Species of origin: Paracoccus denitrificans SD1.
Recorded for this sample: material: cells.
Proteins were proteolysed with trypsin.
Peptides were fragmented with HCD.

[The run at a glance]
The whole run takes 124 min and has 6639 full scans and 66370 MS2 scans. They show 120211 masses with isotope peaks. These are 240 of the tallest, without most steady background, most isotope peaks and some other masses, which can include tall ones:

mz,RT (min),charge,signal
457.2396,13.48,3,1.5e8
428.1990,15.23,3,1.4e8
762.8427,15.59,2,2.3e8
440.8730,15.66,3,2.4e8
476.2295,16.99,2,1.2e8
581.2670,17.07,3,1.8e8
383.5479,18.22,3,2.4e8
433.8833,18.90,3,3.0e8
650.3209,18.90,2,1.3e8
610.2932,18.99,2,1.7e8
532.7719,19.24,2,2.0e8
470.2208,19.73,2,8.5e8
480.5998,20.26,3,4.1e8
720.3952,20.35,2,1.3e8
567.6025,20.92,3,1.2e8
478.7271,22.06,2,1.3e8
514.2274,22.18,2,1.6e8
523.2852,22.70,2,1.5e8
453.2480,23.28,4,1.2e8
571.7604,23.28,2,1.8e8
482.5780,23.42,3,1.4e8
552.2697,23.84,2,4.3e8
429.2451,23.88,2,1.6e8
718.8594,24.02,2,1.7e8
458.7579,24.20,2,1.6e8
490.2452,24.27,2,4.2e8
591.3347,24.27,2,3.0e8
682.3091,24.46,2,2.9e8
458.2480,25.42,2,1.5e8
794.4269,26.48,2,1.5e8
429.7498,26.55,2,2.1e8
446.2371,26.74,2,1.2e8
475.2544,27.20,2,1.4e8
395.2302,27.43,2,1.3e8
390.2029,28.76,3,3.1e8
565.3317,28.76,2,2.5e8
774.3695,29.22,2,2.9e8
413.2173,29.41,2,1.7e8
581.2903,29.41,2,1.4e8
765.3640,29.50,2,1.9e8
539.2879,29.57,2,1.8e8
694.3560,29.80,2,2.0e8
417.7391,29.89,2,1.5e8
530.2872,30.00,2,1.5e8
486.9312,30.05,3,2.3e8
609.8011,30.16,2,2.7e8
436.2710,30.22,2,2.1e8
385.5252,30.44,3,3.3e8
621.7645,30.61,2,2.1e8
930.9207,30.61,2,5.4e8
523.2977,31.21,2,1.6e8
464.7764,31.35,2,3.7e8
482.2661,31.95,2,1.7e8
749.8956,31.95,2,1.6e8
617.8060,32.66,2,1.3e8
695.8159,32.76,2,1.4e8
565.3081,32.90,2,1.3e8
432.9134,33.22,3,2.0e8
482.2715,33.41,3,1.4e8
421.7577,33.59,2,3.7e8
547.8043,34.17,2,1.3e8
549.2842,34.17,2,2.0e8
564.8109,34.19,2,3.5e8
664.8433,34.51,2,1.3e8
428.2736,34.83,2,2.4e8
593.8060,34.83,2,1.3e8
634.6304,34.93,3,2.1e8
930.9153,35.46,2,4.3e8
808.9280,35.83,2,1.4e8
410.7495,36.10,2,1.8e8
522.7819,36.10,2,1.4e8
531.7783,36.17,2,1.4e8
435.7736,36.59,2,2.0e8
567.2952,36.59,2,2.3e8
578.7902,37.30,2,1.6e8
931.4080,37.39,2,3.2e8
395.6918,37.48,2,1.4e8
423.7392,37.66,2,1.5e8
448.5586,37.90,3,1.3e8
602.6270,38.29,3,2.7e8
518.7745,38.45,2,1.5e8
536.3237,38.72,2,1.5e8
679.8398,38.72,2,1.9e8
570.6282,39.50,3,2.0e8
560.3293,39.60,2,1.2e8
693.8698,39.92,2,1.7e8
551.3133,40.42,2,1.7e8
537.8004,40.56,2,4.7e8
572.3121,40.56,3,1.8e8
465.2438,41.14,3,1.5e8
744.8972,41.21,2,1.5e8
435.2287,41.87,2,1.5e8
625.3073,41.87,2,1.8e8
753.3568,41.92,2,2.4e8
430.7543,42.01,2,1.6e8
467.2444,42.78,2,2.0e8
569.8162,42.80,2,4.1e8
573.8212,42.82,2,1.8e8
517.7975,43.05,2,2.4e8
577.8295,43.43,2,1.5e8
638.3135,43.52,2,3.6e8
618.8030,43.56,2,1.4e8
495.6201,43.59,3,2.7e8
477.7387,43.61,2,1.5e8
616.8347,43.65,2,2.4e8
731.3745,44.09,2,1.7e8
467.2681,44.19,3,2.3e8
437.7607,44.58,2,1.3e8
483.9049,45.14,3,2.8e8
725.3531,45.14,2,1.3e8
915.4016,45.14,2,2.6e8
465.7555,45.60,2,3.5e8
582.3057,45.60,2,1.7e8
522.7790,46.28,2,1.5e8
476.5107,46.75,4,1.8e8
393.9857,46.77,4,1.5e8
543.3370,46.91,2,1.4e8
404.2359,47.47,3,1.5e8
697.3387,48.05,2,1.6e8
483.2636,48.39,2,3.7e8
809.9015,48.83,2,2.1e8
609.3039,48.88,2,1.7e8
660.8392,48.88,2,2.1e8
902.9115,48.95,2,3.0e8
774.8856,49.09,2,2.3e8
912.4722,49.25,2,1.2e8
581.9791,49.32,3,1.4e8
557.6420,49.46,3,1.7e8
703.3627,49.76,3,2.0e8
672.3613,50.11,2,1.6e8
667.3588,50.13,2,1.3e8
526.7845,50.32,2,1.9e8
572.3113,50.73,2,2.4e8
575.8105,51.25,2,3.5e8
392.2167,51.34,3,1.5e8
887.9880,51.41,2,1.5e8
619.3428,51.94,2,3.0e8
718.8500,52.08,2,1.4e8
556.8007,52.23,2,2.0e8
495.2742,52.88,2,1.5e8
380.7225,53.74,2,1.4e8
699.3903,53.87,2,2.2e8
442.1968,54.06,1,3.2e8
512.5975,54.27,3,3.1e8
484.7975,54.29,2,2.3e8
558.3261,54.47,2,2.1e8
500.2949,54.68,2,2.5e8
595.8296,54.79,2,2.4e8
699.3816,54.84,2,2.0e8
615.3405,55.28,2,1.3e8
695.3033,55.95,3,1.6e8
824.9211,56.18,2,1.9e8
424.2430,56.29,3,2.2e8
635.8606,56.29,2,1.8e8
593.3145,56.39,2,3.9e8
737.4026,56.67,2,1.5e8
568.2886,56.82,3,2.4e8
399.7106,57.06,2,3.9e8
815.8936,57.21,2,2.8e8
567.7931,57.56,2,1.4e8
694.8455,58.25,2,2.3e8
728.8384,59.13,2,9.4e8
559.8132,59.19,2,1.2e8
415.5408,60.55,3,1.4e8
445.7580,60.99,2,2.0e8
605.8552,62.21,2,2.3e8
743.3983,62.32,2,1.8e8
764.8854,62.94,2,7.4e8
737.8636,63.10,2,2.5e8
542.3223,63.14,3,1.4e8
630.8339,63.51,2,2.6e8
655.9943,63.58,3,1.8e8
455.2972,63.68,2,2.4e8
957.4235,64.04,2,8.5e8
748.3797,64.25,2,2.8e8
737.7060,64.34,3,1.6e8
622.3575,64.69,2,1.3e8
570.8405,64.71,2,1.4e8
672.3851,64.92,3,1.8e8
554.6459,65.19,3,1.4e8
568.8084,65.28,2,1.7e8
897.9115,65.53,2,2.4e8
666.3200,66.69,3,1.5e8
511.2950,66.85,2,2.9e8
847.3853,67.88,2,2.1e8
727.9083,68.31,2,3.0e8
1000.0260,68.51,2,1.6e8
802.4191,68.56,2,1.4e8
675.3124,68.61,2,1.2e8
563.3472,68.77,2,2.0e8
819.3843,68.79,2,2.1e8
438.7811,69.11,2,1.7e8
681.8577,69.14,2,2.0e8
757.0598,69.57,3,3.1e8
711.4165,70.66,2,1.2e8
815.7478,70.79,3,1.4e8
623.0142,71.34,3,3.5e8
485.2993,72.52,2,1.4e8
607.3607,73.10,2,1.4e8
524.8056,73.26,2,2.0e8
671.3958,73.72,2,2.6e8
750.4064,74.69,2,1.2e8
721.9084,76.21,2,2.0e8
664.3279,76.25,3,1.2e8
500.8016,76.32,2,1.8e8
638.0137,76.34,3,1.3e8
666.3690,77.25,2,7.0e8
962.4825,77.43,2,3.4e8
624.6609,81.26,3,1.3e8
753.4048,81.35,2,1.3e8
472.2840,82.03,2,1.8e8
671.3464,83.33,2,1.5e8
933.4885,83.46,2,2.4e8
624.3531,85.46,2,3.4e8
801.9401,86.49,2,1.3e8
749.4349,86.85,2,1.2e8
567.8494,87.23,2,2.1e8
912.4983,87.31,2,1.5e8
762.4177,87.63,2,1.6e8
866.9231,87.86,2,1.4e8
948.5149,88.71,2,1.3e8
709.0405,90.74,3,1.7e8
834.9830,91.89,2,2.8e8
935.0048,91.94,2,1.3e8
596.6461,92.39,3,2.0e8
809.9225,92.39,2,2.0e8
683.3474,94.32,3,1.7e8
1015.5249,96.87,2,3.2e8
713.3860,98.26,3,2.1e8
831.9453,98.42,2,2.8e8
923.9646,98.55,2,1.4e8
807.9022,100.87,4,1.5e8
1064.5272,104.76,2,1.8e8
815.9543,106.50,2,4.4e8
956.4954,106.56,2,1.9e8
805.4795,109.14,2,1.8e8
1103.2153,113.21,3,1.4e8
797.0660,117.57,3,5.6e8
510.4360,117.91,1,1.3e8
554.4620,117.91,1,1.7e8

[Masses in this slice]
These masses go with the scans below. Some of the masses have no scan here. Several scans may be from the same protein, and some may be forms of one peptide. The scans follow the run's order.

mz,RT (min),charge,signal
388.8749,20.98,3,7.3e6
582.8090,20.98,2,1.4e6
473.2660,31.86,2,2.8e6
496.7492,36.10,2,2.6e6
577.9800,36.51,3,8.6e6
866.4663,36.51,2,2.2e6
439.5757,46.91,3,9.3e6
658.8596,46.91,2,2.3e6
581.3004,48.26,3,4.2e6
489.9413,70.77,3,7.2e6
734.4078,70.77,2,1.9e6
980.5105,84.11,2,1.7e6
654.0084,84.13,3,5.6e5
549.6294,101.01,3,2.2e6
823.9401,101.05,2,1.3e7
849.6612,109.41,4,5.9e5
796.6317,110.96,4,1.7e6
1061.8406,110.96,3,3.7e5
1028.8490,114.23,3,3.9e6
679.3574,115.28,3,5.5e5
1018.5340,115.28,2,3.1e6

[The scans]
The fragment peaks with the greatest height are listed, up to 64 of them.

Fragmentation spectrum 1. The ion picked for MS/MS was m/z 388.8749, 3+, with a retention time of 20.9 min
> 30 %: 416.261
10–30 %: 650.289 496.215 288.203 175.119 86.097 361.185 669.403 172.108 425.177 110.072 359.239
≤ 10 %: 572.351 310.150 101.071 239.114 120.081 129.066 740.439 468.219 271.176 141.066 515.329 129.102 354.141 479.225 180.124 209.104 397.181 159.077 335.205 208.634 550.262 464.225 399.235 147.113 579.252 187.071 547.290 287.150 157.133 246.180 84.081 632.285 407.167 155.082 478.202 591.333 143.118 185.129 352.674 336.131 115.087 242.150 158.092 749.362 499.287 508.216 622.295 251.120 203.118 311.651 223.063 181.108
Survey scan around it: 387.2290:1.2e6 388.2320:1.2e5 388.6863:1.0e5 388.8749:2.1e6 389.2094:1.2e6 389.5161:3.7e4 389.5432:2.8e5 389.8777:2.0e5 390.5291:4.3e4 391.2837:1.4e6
Peptide call: ADTHAPGVGAIR [0.99]
Matched peaks: 86.097: imm. L/I, 101.071: internal GA-CO, 110.072: imm. H, 129.066: internal GA, 155.082: internal PG, 157.133: internal AI-CO, 158.092: y1-NH3, 159.077: a2, 175.119: y1, 180.124: y3++, 181.108: internal HA-CO, 185.129: internal AI, 187.071: b2, 208.634: y4++, 209.104: internal HA, 239.114: internal TH, 242.150: internal GAI, 271.176: y2-NH3, 288.203: y2, 310.150: internal THA, 335.205: y7++, 336.131: internal DTH-H2O, 354.141: internal DTH, 359.239: y3, 397.181: a4, 399.235: y4-NH3, 407.167: b4-H2O, 416.261: y4, 425.177: b4, 468.219: a5, 478.202: b5-H2O, 496.215: b5, 515.329: y5, 547.290: y11++, 572.351: y6, 622.295: a7, 650.289: b7, 669.403: y7, 740.439: y8, 749.362: b8

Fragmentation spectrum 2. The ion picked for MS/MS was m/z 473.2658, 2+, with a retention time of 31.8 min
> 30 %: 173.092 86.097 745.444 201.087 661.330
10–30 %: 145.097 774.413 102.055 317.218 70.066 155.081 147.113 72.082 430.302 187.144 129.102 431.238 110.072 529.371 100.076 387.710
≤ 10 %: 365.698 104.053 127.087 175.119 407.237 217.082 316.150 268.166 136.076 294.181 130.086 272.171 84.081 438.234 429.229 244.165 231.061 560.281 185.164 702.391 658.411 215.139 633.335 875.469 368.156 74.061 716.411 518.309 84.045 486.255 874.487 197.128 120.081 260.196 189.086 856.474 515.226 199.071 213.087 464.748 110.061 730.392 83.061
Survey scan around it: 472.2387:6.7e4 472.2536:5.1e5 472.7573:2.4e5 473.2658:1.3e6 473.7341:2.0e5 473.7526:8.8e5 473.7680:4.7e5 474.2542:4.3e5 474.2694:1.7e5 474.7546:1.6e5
Peptide call: AESEVIGLK [0.99]
Matched peaks: 72.082: imm. V, 84.045: imm. E-H2O, 84.081: imm. K-NH3, 86.097: imm. L/I, 102.055: imm. E, 129.102: y1-H2O, 130.086: y1-NH3, 147.113: y1, 173.092: a2, 189.086: internal ES-CO, 199.071: internal ES-H2O, 201.087: b2, 217.082: internal ES, 260.196: y2, 316.150: internal SEV, 317.218: y3, 430.302: y4, 464.748: precursor-NH3++, 529.371: y5, 658.411: y6, 745.444: y7, 856.474: y8-H2O, 874.487: y8

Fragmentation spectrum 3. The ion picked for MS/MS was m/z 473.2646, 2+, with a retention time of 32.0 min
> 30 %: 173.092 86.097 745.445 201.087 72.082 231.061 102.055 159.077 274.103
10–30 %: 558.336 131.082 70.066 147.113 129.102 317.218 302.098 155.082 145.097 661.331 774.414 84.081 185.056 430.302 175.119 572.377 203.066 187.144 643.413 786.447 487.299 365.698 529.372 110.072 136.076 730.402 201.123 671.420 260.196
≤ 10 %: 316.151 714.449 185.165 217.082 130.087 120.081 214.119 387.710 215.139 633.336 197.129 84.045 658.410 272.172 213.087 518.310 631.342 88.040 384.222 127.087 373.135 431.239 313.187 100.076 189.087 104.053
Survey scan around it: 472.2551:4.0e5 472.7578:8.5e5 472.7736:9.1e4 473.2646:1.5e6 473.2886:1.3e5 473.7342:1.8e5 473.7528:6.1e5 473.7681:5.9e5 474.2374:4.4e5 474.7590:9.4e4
The same precursor as scan 2 and at about the same time. The peaks in common include scan 2's b2, y1, y2, y3, y4, y5, y6 and y7.
Peptide call: AESEVIGLK [0.99]
Matched peaks: 72.082: imm. V, 84.045: imm. E-H2O, 84.081: imm. K-NH3, 86.097: imm. L/I, 102.055: imm. E, 129.102: y1-H2O, 130.087: y1-NH3, 147.113: y1, 173.092: a2, 201.087: b2, 260.196: y2, 316.151: internal SEV, 317.218: y3, 430.302: y4, 529.372: y5, 658.410: y6, 745.445: y7

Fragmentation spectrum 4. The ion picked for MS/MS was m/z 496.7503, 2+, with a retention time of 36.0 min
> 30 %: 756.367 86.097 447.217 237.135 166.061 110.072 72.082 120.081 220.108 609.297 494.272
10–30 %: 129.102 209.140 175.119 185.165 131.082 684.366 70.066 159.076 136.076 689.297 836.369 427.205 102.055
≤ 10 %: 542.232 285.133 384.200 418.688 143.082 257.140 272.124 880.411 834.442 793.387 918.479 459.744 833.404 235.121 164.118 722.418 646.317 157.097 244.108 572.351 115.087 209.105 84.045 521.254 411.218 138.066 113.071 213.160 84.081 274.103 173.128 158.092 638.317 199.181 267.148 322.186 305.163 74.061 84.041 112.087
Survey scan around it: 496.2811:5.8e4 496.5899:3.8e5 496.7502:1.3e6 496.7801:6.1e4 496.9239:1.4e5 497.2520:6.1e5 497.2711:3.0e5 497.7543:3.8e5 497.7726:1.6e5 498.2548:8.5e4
Peptide call: VHFDATFR [0.99]
Matched peaks: 72.082: imm. V, 74.061: imm. T, 110.072: imm. H, 112.087: imm. R-NH3, 120.081: imm. F, 158.092: y1-NH3, 175.119: y1, 209.140: a2, 237.135: b2, 257.140: internal HF-CO, 285.133: internal HF, 305.163: y2-NH3, 322.186: y2, 384.200: b3, 447.217: y7++, 494.272: y4, 609.297: y5, 756.367: y6

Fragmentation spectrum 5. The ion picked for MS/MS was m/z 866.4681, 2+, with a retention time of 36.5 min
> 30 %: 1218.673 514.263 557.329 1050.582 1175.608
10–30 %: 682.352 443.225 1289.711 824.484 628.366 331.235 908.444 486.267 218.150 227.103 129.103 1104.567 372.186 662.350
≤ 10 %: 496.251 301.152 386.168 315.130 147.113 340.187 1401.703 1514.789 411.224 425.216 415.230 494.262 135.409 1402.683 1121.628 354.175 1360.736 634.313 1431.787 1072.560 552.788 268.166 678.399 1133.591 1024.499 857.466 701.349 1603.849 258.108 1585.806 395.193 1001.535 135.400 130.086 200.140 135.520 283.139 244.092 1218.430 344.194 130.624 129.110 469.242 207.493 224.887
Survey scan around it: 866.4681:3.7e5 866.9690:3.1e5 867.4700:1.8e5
Peptide call: KGDAAAPAPEPVAPELAK [0.99]
Matched peaks: 129.103: y1-H2O, 130.086: y1-NH3, 147.113: y1, 200.140: y2-H2O, 218.150: y2, 227.103: internal PE, 244.092: internal GDA, 258.108: internal DAA, 268.166: internal PVA, 283.139: b3-H2O, 301.152: b3, 315.130: internal GDAA, 331.235: y3, 340.187: internal PEL, 344.194: a4, 354.175: b4-H2O, 372.186: b4, 395.193: internal PAPE, 411.224: internal APEL, 415.230: a5, 425.216: b5-H2O, 443.225: b5, 486.267: a6, 494.262: internal PEPVA, 496.251: b6-H2O, 514.263: b6, 552.788: b12++, 557.329: y5, 628.366: y6, 682.352: b8, 701.349: b15++, 824.484: y8, 857.466: precursor-H2O++, 908.444: b10, 1050.582: y10, 1104.567: b12, 1121.628: y11, 1175.608: b13, 1218.673: y12, 1289.711: y13, 1360.736: y14, 1401.703: b15, 1431.787: y15, 1514.789: b16, 1585.806: b17, 1603.849: y17

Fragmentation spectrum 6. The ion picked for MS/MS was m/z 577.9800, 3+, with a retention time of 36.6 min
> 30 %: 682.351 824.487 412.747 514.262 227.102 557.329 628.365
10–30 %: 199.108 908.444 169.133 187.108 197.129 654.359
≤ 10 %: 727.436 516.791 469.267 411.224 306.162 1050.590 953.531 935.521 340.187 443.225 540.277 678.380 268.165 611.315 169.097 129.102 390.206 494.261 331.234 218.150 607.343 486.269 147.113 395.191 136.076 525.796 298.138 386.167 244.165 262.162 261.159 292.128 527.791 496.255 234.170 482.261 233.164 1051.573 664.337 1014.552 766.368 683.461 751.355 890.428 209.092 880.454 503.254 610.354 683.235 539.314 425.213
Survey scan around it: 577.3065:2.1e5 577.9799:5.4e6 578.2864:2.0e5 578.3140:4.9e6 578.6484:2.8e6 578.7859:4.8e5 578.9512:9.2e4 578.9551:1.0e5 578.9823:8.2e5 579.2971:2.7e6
Same neutral mass as scan 5, in a different charge state and at about the same time. Recurring here: that scan's b10, y1, y2, y3, y5, y6, y8 and y10.
Peptide call: KGDAAAPAPEPVAPELAK [0.99]
Matched peaks: 129.102: y1-H2O, 147.113: y1, 169.097: b2-NH3, 169.133: internal PV-CO, 197.129: internal PV, 199.108: internal PE-CO, 209.092: internal PE-H2O, 218.150: y2, 227.102: internal PE, 268.165: internal PVA, 298.138: internal APE, 306.162: b7++, 331.234: y3, 340.187: internal PEL, 390.206: b9++, 395.191: internal PAPE, 411.224: internal APEL, 412.747: y8++, 425.213: b5-H2O, 443.225: b5, 486.269: a6, 494.261: internal PEPVA, 496.255: b6-H2O, 503.254: b11++, 514.262: b6, 516.791: y10-H2O++, 525.796: y10++, 539.314: y5-H2O, 557.329: y5, 607.343: internal PVAPEL, 610.354: y6-H2O, 611.315: b7, 628.365: y6, 654.359: a8, 664.337: b8-H2O, 682.351: b8, 727.436: y7, 824.487: y8, 880.454: a10, 890.428: b10-H2O, 908.444: b10, 935.521: y9-H2O, 953.531: y9, 1050.590: y10

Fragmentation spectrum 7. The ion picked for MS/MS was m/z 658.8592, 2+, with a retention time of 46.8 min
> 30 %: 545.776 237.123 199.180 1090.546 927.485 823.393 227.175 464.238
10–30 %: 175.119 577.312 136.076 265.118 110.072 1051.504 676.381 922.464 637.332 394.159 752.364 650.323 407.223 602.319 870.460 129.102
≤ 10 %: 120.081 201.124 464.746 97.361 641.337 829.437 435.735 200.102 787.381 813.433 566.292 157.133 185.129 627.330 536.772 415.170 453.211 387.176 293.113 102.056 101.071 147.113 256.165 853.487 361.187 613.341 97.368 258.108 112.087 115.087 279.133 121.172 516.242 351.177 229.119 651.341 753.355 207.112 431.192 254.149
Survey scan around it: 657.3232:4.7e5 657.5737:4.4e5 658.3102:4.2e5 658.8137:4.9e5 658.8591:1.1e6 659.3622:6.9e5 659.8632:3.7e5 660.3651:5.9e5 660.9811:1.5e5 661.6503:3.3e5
Peptide call: LIYGGHVISMAR [0.99]
Matched peaks: 110.072: imm. H, 112.087: imm. R-NH3, 136.076: imm. Y, 175.119: y1, 199.180: a2, 201.124: internal IS, 227.175: b2, 351.177: internal GGHV, 407.223: y7++, 415.170: internal YGGH, 435.735: y8++, 536.772: y10-H2O++, 545.776: y10++, 577.312: y5, 602.319: y11++, 613.341: a6, 641.337: b6, 676.381: y6, 813.433: y7, 853.487: b8, 870.460: y8, 927.485: y9, 1090.546: y10

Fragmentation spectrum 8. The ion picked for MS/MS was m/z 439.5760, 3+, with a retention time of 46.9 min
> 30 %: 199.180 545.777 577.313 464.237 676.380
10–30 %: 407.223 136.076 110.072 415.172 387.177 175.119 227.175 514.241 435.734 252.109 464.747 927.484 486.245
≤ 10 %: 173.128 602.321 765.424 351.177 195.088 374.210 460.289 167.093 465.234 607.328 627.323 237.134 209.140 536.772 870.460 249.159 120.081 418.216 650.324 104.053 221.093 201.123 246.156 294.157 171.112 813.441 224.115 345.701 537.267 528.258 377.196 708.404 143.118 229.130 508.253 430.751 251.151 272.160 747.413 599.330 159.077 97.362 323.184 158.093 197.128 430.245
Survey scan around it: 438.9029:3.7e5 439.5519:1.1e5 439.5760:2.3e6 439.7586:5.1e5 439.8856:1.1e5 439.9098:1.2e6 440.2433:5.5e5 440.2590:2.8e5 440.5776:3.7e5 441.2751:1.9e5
The same neutral mass as scan 7, at another charge and at about the same time. Shared peaks include scan 7's y6, y7, y7++, y8, y8++, y9, y10++ and y11++.
Peptide call: LIYGGHVISMAR [0.99]
Matched peaks: 104.053: imm. M, 110.072: imm. H, 136.076: imm. Y, 158.093: y1-NH3, 167.093: internal GH-CO, 173.128: internal IS-CO, 175.119: y1, 195.088: internal GH, 199.180: a2, 201.123: internal IS, 209.140: internal HV-CO, 221.093: internal YG, 227.175: b2, 229.130: y2-NH3, 237.134: internal HV, 246.156: y2, 252.109: internal GGH, 294.157: internal GHV, 351.177: internal GGHV, 377.196: y3, 407.223: y7++, 415.172: internal YGGH, 435.734: y8++, 536.772: y10-H2O++, 537.267: y10-NH3++, 545.777: y10++, 577.313: y5, 602.321: y11++, 676.380: y6, 813.441: y7, 870.460: y8, 927.484: y9
Probably mixed in: LGTFTLAR (2+, m/z 439.76): 171.112: b2, 272.160: b3, 460.289: y4, 708.404: y6, 765.424: y7

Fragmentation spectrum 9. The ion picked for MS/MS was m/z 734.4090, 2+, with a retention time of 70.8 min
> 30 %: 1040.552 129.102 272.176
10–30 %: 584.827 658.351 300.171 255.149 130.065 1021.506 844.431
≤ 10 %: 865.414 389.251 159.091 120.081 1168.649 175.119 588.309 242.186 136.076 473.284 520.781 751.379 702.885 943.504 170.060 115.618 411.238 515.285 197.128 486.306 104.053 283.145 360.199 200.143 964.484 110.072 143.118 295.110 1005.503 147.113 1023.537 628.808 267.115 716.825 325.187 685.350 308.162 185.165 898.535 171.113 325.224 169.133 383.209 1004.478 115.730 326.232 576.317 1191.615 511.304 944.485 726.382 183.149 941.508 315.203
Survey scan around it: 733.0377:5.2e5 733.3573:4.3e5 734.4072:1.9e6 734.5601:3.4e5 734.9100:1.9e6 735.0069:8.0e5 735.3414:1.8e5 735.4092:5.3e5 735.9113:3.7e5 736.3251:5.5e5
Peptide call: WLKPVWPGDTLR [0.99]
Matched peaks: 159.091: imm. W, 169.133: internal PV-CO, 175.119: y1, 197.128: internal PV, 242.186: internal LK, 272.176: a2, 300.171: b2, 325.224: internal KPV, 383.209: internal PVW, 389.251: y3, 411.238: b3-NH3, 511.304: internal KPVW, 520.781: y9++, 576.317: y10-NH3++, 584.827: y10++, 658.351: y6, 844.431: y7, 943.504: y8, 1040.552: y9, 1168.649: y10

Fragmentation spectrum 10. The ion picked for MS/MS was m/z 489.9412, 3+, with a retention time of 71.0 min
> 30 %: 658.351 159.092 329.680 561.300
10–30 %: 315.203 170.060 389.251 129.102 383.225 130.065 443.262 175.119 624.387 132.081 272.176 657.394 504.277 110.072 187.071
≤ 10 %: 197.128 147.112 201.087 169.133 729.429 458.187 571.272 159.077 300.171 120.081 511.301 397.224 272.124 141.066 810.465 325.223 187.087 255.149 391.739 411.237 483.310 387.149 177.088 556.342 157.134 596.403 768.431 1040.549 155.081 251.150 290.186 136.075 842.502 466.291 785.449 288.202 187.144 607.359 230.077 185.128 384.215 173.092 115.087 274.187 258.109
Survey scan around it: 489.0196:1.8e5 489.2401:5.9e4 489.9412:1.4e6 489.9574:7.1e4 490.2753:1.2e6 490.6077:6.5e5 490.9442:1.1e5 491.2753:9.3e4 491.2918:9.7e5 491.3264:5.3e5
Same neutral mass as scan 9, in a different charge state and at about the same time. Shared peaks include scan 9's b2, y1, y3, y6 and y9.
Peptide call: WLKPVWPGDTLR [0.99]
Matched peaks: 155.081: internal PG, 159.092: imm. W, 169.133: internal PV-CO, 175.119: y1, 197.128: internal PV, 272.176: a2, 288.202: y2, 300.171: b2, 325.223: internal KPV, 329.680: y6++, 389.251: y3, 397.224: b6-NH3++, 411.237: b3-NH3, 504.277: y4, 511.301: internal KPVW, 561.300: y5, 607.359: b5-NH3, 624.387: b5, 658.351: y6, 810.465: b6, 1040.549: y9

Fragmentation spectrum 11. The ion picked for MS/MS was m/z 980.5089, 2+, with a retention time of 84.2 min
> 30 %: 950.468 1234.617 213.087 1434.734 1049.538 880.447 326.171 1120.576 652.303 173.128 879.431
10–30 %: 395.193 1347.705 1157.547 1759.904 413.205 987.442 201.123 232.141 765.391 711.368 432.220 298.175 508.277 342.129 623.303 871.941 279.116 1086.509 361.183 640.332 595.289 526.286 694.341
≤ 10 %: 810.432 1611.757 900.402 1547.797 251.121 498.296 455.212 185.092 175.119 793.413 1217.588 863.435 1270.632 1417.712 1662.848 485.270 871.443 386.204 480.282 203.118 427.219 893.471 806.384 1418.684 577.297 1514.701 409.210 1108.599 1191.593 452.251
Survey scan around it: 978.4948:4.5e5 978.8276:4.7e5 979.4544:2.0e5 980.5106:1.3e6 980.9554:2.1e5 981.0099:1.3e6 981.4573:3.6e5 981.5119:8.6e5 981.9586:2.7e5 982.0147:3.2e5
Peptide call: TVPDISLNAVANLGYAEGR [0.99]
Matched peaks: 173.128: a2, 175.119: y1, 185.092: internal PD-CO, 201.123: b2, 213.087: internal PD, 232.141: y2, 298.175: b3, 326.171: internal PDI, 361.183: y3, 386.204: internal SLNA, 395.193: b4-H2O, 413.205: b4, 432.220: y4, 498.296: a5, 508.277: b5-H2O, 526.286: b5, 595.289: y5, 640.332: internal PDISLN, 652.303: y6, 765.391: y7, 871.443: y17-H2O++, 871.941: y17-NH3++, 879.431: y8, 880.447: y17++, 893.471: b9-H2O, 950.468: y9, 1049.538: y10, 1120.576: y11, 1217.588: y12-NH3, 1234.617: y12, 1347.705: y13, 1417.712: y14-NH3, 1434.734: y14, 1662.848: y16, 1759.904: y17
Probably mixed in: FMAPDEIAVSGFEDYAAK (2+, m/z 980.95): 279.116: b2, 452.251: y4, 987.442: y9, 1086.509: y10, 1157.547: y11, 1270.632: y12, 1514.701: y14, 1611.757: y15

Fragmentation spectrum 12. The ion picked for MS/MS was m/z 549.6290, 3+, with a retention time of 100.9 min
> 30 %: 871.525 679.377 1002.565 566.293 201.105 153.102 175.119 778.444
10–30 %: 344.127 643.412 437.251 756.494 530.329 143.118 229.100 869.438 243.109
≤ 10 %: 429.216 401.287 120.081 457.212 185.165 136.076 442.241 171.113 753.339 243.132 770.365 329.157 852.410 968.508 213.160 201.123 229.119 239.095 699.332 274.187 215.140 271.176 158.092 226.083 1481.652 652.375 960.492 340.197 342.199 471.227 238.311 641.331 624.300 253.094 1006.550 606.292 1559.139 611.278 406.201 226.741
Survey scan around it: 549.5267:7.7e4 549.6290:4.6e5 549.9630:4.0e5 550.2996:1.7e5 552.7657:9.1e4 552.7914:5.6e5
Peptide call: GLNQLDEVVLEYVR [0.99]
Matched peaks: 136.076: imm. Y, 143.118: a2, 153.102: b2-H2O, 158.092: y1-NH3, 171.113: b2, 175.119: y1, 185.165: internal VL-CO, 201.123: internal LD-CO, 213.160: internal VL, 215.140: internal LE-CO, 229.119: internal LD, 243.109: internal NQ, 243.132: internal LE, 274.187: y2, 340.197: y5++, 437.251: y3, 566.293: y4, 624.300: b6-NH3, 641.331: b6, 679.377: y5, 753.339: b7-NH3, 770.365: b7, 778.444: y6, 852.410: b8-NH3, 869.438: b8, 968.508: b9, 1006.550: y8

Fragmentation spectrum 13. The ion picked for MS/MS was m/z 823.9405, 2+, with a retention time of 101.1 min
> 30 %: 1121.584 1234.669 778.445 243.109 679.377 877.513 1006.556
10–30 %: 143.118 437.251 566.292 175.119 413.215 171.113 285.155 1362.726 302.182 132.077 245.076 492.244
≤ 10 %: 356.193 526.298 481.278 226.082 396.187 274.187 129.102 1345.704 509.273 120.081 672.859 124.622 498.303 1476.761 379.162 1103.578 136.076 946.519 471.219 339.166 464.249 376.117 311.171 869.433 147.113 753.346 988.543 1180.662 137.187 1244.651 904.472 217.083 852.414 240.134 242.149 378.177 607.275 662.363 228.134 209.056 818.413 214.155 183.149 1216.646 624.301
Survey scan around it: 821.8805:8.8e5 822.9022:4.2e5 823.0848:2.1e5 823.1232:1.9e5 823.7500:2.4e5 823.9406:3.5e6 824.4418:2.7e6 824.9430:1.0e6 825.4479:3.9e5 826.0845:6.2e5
Same neutral mass as scan 12, in a different charge state and at about the same time. Recurring here: scan 12's b8, y1, y2, y3, y4, y5, y6 and y8.
Peptide call: GLNQLDEVVLEYVR [0.99]
Matched peaks: 136.076: imm. Y, 143.118: a2, 171.113: b2, 175.119: y1, 214.155: internal QL-CO, 217.083: internal DE-CO, 228.134: internal LN, 242.149: internal QL, 243.109: internal NQ, 245.076: internal DE, 274.187: y2, 285.155: b3, 356.193: internal LNQ, 396.187: b4-NH3, 413.215: b4, 437.251: y3, 471.219: internal NQLD, 498.303: a5, 509.273: b5-NH3, 526.298: b5, 566.292: y4, 624.301: b6-NH3, 672.859: y11-H2O++, 679.377: y5, 753.346: b7-NH3, 778.445: y6, 852.414: b8-NH3, 869.433: b8, 877.513: y7, 988.543: y8-H2O, 1006.556: y8, 1103.578: y9-H2O, 1121.584: y9, 1216.646: y10-H2O, 1234.669: y10, 1345.704: y11-NH3, 1362.726: y11, 1476.761: y12

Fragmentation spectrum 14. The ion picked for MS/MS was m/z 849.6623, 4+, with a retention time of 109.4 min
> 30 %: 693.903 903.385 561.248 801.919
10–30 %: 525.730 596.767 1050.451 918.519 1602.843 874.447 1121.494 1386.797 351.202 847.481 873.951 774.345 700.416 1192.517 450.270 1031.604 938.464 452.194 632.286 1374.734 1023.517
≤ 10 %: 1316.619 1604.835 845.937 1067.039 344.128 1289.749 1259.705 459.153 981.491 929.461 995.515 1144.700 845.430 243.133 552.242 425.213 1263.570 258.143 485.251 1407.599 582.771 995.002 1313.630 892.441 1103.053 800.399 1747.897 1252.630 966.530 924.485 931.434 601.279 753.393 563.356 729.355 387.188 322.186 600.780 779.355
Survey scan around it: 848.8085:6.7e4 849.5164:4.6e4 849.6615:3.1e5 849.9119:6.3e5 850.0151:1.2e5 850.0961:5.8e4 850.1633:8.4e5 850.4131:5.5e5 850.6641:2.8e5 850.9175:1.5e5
Peptide call: HALYSSDEFAAASGLEGSPMDDLIAFHIVFGK [0.99]
Matched peaks: 243.133: b4++, 258.143: internal SGL, 322.186: b3, 344.128: internal PMD, 351.202: y3, 387.188: internal SGLE, 450.270: y4, 452.194: b8++, 459.153: internal PMDD, 485.251: b4, 525.730: b9++, 552.242: b10-H2O++, 561.248: b10++, 563.356: y5, 596.767: b11++, 632.286: b12++, 700.416: y6, 753.393: y13++, 774.345: b7, 801.919: y14++, 845.430: y15++, 845.937: y15++ M+1, 847.481: y7, 873.951: y16++, 874.447: y16++ M+1, 903.385: b8, 918.519: y8, 929.461: y17-H2O++, 938.464: y17++, 995.002: y18++, 1023.517: y19++, 1031.604: y9, 1050.451: b9, 1067.039: y20++, 1121.494: b10, 1144.700: y10, 1192.517: b11, 1259.705: y11, 1263.570: b12, 1374.734: y12, 1407.599: b14, 1602.843: y14

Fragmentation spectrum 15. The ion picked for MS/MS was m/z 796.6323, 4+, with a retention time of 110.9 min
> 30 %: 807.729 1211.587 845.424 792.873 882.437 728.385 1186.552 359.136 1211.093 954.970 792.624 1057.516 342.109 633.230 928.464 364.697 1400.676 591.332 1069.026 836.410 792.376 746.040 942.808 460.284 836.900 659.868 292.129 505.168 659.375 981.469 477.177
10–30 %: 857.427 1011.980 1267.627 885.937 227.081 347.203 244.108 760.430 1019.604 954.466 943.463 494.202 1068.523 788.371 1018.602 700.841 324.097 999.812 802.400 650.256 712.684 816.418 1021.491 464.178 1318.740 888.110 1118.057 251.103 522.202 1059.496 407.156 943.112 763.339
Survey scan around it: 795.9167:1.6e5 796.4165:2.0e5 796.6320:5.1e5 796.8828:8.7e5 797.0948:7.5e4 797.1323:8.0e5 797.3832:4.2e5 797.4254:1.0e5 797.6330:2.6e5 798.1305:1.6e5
Peptide call: WGDYQIGEVIDHVDGVTIEEAEHMLATR [0.99]
Matched peaks: 244.108: b2, 292.129: internal YQ, 347.203: y3, 359.136: b3, 364.697: y6++, 407.156: internal DYQ, 460.284: y4, 464.178: internal GDYQ, 494.202: a4, 522.202: b4, 591.332: y5, 633.230: b5-NH3, 650.256: b5, 700.841: y12++, 712.684: y19+++, 728.385: y6, 763.339: b6, 792.376: precursor-NH3++++, 792.624: precursor-NH3++++ M+1, 792.873: precursor-NH3++++ M+2, 807.729: y22+++, 836.410: y15++, 845.424: y23+++, 857.427: y7, 885.937: y16++, 888.110: y24+++, 928.464: y8, 954.466: y17++, 954.970: y17++ M+1, 999.812: y27+++, 1011.980: y18++, 1057.516: y9, 1068.523: y19++, 1069.026: y19++ M+1, 1118.057: y20++, 1186.552: y10, 1211.093: y22++, 1211.587: y22++ M+1, 1267.627: y23++, 1400.676: y12

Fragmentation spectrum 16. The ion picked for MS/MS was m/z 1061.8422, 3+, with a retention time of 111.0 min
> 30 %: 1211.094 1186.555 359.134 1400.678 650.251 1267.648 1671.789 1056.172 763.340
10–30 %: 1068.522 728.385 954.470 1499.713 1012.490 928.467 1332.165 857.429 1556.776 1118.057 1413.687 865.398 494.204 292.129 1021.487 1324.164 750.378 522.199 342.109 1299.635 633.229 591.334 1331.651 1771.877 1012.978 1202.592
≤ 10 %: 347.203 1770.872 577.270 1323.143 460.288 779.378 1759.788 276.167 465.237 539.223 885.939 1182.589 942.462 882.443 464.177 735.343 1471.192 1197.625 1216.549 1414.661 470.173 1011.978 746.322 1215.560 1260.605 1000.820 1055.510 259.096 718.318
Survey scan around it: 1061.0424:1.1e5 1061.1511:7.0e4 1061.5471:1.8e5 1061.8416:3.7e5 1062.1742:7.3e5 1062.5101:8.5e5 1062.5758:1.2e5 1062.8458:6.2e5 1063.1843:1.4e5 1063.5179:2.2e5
The same neutral mass as scan 15, in a different charge state and at about the same time. Recurring here: that scan's y12, y16++, y17++, y18++, y19++, y20++, y22++ and y23++.
Peptide call: WGDYQIGEVIDHVDGVTIEEAEHMLATR [0.99]
Matched peaks: 276.167: y2, 292.129: internal YQ, 347.203: y3, 359.134: b3, 460.288: y4, 464.177: internal GDYQ, 494.204: a4, 522.199: b4, 591.334: y5, 633.229: b5-NH3, 650.251: b5, 728.385: y6, 735.343: a6, 746.322: b6-NH3, 750.378: y13++, 763.340: b6, 857.429: y7, 885.939: y16++, 928.467: y8, 942.462: y25+++, 954.470: y17++, 1011.978: y18++, 1056.172: precursor-NH3+++, 1068.522: y19++, 1118.057: y20++, 1182.589: y21++, 1186.555: y10, 1202.592: y22-NH3++, 1211.094: y22++, 1267.648: y23++, 1299.635: y11, 1323.143: y24-NH3++, 1331.651: y24++, 1400.678: y12, 1556.776: y14, 1671.789: y15, 1770.872: y16, 1771.877: y16 M+1

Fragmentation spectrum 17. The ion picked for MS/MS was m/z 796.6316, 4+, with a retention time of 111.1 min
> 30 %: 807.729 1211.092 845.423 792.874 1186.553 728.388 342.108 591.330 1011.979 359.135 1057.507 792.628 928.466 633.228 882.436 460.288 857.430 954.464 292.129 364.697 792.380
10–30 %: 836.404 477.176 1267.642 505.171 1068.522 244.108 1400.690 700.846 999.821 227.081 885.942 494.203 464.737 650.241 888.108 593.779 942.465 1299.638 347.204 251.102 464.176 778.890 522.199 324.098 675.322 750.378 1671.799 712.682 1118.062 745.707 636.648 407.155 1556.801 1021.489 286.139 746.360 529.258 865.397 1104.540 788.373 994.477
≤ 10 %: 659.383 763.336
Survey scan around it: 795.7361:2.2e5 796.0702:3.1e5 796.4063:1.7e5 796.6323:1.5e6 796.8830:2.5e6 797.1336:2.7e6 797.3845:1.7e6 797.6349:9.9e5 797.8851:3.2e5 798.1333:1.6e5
The same precursor as scan 15 and at about the same time. Shared peaks include that scan's y19+++, y20++, y22++, y22+++, y23++, y23+++, y24+++ and y27+++.
Peptide call: WGDYQIGEVIDHVDGVTIEEAEHMLATR [0.99]
Matched peaks: 244.108: b2, 286.139: internal GEV, 292.129: internal YQ, 347.204: y3, 359.135: b3, 364.697: y6++, 407.155: internal DYQ, 460.288: y4, 464.176: internal GDYQ, 464.737: y8++, 494.203: a4, 522.199: b4, 529.258: y9++, 591.330: y5, 593.779: y10++, 633.228: b5-NH3, 636.648: y17+++, 700.846: y12++, 712.682: y19+++, 728.388: y6, 745.707: y20+++, 750.378: y13++, 763.336: b6, 778.890: y14++, 792.380: precursor-NH3++++, 792.628: precursor-NH3++++ M+1, 792.874: precursor-NH3++++ M+2, 807.729: y22+++, 836.404: y15++, 845.423: y23+++, 857.430: y7, 885.942: y16++, 888.108: y24+++, 928.466: y8, 942.465: y25+++, 954.464: y17++, 999.821: y27+++, 1011.979: y18++, 1057.507: y9, 1068.522: y19++, 1118.062: y20++, 1186.553: y10, 1211.092: y22++, 1267.642: y23++, 1299.638: y11, 1400.690: y12, 1671.799: y15

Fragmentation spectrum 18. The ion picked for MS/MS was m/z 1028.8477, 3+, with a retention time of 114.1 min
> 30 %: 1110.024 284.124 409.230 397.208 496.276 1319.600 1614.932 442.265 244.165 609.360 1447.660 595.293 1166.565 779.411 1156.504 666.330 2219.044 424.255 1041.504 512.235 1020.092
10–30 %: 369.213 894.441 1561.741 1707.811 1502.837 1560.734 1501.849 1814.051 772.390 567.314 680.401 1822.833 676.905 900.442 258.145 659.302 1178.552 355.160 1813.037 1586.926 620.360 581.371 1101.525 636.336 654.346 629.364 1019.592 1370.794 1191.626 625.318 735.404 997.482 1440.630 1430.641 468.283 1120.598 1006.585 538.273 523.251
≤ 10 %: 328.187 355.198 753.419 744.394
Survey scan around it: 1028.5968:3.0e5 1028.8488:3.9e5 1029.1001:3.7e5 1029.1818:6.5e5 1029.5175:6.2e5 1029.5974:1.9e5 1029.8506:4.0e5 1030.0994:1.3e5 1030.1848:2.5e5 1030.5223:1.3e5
Peptide call: SVAPADLVLPEGLDFLQYDFDLAGEPHR [0.99]
Matched peaks: 258.145: b3, 284.124: internal PAD, 328.187: internal DLV, 355.160: internal APAD, 355.198: b4, 397.208: internal PADL, 409.230: y3, 496.276: internal PADLV, 512.235: internal PEGLD, 523.251: b6-H2O, 538.273: y4, 595.293: y5, 609.360: internal PADLVL, 636.336: b7-H2O, 654.346: b7, 659.302: internal PEGLDF, 666.330: y6, 735.404: b8-H2O, 753.419: b8, 779.411: y7, 894.441: y8, 1041.504: y9, 1110.024: y19++, 1166.565: y20++, 1319.600: y11, 1430.641: y12-NH3, 1447.660: y12, 1560.734: y13, 1561.741: y13 M+1, 1707.811: y14, 1822.833: y15, 2219.044: y19
Probably mixed in: RLPIVSLVYDTLMIPTPK (2+, m/z 1028.60): 244.165: y2, 442.265: y4, 1370.794: b12, 1501.849: b13, 1614.932: b14, 1813.037: b16

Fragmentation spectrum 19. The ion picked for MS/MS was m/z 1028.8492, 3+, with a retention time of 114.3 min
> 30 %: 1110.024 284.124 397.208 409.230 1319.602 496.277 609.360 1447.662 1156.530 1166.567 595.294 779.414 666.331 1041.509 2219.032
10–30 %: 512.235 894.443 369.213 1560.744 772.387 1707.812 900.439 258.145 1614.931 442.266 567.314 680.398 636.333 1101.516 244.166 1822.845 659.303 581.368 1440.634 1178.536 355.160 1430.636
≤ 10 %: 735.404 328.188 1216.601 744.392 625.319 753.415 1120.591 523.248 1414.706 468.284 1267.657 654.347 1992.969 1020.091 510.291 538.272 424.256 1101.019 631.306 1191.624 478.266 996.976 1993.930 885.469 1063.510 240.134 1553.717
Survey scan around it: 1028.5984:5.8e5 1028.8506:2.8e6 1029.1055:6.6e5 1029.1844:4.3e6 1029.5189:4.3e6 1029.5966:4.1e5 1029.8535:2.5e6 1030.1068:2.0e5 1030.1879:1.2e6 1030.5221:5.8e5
Same precursor as scan 18 and at about the same time. Shared peaks include that scan's y11, y12, y13, y14, y15, y19, y19++ and y20++.
Peptide call: SVAPADLVLPEGLDFLQYDFDLAGEPHR [0.99]
Matched peaks: 240.134: b3-H2O, 258.145: b3, 284.124: internal PAD, 328.188: internal DLV, 355.160: internal APAD, 397.208: internal PADL, 409.230: y3, 496.277: internal PADLV, 512.235: internal PEGLD, 523.248: b6-H2O, 538.272: y4, 595.294: y5, 609.360: internal PADLVL, 636.333: b7-H2O, 654.347: b7, 659.303: internal PEGLDF, 666.331: y6, 735.404: b8-H2O, 753.415: b8, 779.414: y7, 894.443: y8, 996.976: y17++, 1041.509: y9, 1101.019: y19-H2O++, 1101.516: y19-NH3++, 1110.024: y19++, 1156.530: y10, 1166.567: y20++, 1319.602: y11, 1430.636: y12-NH3, 1447.662: y12, 1560.744: y13, 1707.812: y14, 1822.845: y15, 2219.032: y19

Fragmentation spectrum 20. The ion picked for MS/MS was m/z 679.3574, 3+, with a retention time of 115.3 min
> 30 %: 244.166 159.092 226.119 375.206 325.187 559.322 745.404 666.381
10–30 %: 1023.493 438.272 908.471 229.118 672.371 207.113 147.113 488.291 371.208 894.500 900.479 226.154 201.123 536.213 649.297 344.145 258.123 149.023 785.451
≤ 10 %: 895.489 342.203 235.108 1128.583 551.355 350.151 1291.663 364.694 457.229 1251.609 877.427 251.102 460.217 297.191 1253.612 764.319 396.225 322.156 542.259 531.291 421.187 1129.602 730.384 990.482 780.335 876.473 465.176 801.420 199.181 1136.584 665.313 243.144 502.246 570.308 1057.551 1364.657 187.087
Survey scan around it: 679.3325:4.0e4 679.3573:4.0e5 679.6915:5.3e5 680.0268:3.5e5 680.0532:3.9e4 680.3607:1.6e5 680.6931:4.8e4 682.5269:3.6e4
Peptide call: YAPQVLLDLDYWALMPK [0.99]
Matched peaks: 147.113: y1, 159.092: imm. W, 201.123: internal LD-CO, 207.113: a2, 226.119: internal PQ, 226.154: y2-H2O, 229.118: internal LD, 235.108: b2, 244.166: y2, 258.123: internal WA, 322.156: internal YW-CO, 325.187: internal PQV, 342.203: internal LLD, 344.145: internal DLD, 350.151: internal YW, 364.694: y6-NH3++, 371.208: internal WAL, 375.206: y3, 396.225: internal APQV, 421.187: internal YWA, 438.272: internal PQVL, 457.229: internal LDLD, 460.217: b4, 465.176: internal DYW, 488.291: y4, 502.246: internal WALM, 536.213: internal DYWA, 542.259: b5-NH3, 551.355: internal PQVLL, 559.322: y5, 666.381: internal PQVLLD, 672.371: b6, 730.384: y12-H2O++, 745.404: y6, 785.451: b7, 900.479: b8, 908.471: y7, 1023.493: y8, 1128.583: b10, 1136.584: y9, 1251.609: y10, 1291.663: b11

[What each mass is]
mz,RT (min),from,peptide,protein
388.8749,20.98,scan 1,ADTHAPGVGAIR,L-erythro-3-methylmalyl-CoA dehydratase (A1AZI4)
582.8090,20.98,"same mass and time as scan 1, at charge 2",ADTHAPGVGAIR,L-erythro-3-methylmalyl-CoA dehydratase (A1AZI4)
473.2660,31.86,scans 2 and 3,AESEVIGLK,L-erythro-3-methylmalyl-CoA dehydratase (A1AZI4)
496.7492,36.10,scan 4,VHFDATFR,L-erythro-3-methylmalyl-CoA dehydratase (A1AZI4)
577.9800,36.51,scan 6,KGDAAAPAPEPVAPELAK,L-erythro-3-methylmalyl-CoA dehydratase (A1AZI4)
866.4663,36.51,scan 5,KGDAAAPAPEPVAPELAK,L-erythro-3-methylmalyl-CoA dehydratase (A1AZI4)
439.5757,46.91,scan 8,LIYGGHVISMAR,L-erythro-3-methylmalyl-CoA dehydratase (A1AZI4)
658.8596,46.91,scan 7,LIYGGHVISMAR,L-erythro-3-methylmalyl-CoA dehydratase (A1AZI4)
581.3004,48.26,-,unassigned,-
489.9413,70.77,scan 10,WLKPVWPGDTLR,L-erythro-3-methylmalyl-CoA dehydratase (A1AZI4)
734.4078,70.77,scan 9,WLKPVWPGDTLR,L-erythro-3-methylmalyl-CoA dehydratase (A1AZI4)
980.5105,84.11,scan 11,TVPDISLNAVANLGYAEGR,L-erythro-3-methylmalyl-CoA dehydratase (A1AZI4)
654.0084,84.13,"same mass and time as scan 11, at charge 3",TVPDISLNAVANLGYAEGR,L-erythro-3-methylmalyl-CoA dehydratase (A1AZI4)
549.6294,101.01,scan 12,GLNQLDEVVLEYVR,L-erythro-3-methylmalyl-CoA dehydratase (A1AZI4)
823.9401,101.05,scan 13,GLNQLDEVVLEYVR,L-erythro-3-methylmalyl-CoA dehydratase (A1AZI4)
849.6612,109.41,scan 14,HALYSSDEFAAASGLEGSPMDDLIAFHIVFGK,L-erythro-3-methylmalyl-CoA dehydratase (A1AZI4)
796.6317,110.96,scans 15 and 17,WGDYQIGEVIDHVDGVTIEEAEHMLATR,L-erythro-3-methylmalyl-CoA dehydratase (A1AZI4)
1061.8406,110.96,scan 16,WGDYQIGEVIDHVDGVTIEEAEHMLATR,L-erythro-3-methylmalyl-CoA dehydratase (A1AZI4)
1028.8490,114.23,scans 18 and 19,SVAPADLVLPEGLDFLQYDFDLAGEPHR,L-erythro-3-methylmalyl-CoA dehydratase (A1AZI4)
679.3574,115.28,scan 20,YAPQVLLDLDYWALMPK,L-erythro-3-methylmalyl-CoA dehydratase (A1AZI4)
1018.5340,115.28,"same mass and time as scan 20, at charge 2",YAPQVLLDLDYWALMPK,L-erythro-3-methylmalyl-CoA dehydratase (A1AZI4)

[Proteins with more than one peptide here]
- Scans 1, 2, 3, 4, 5, 6, 7, 8, 9, 10, 11, 12, 13, 14, 15, 16, 17, 18, 19 and 20: 12 peptides of L-erythro-3-methylmalyl-CoA dehydratase (Pden_0566, A1AZI4). These scans cover residues 43-114, 130-143, 149-222, 230-237, 243-254, 295-306 and 328-344 of its 344 residues.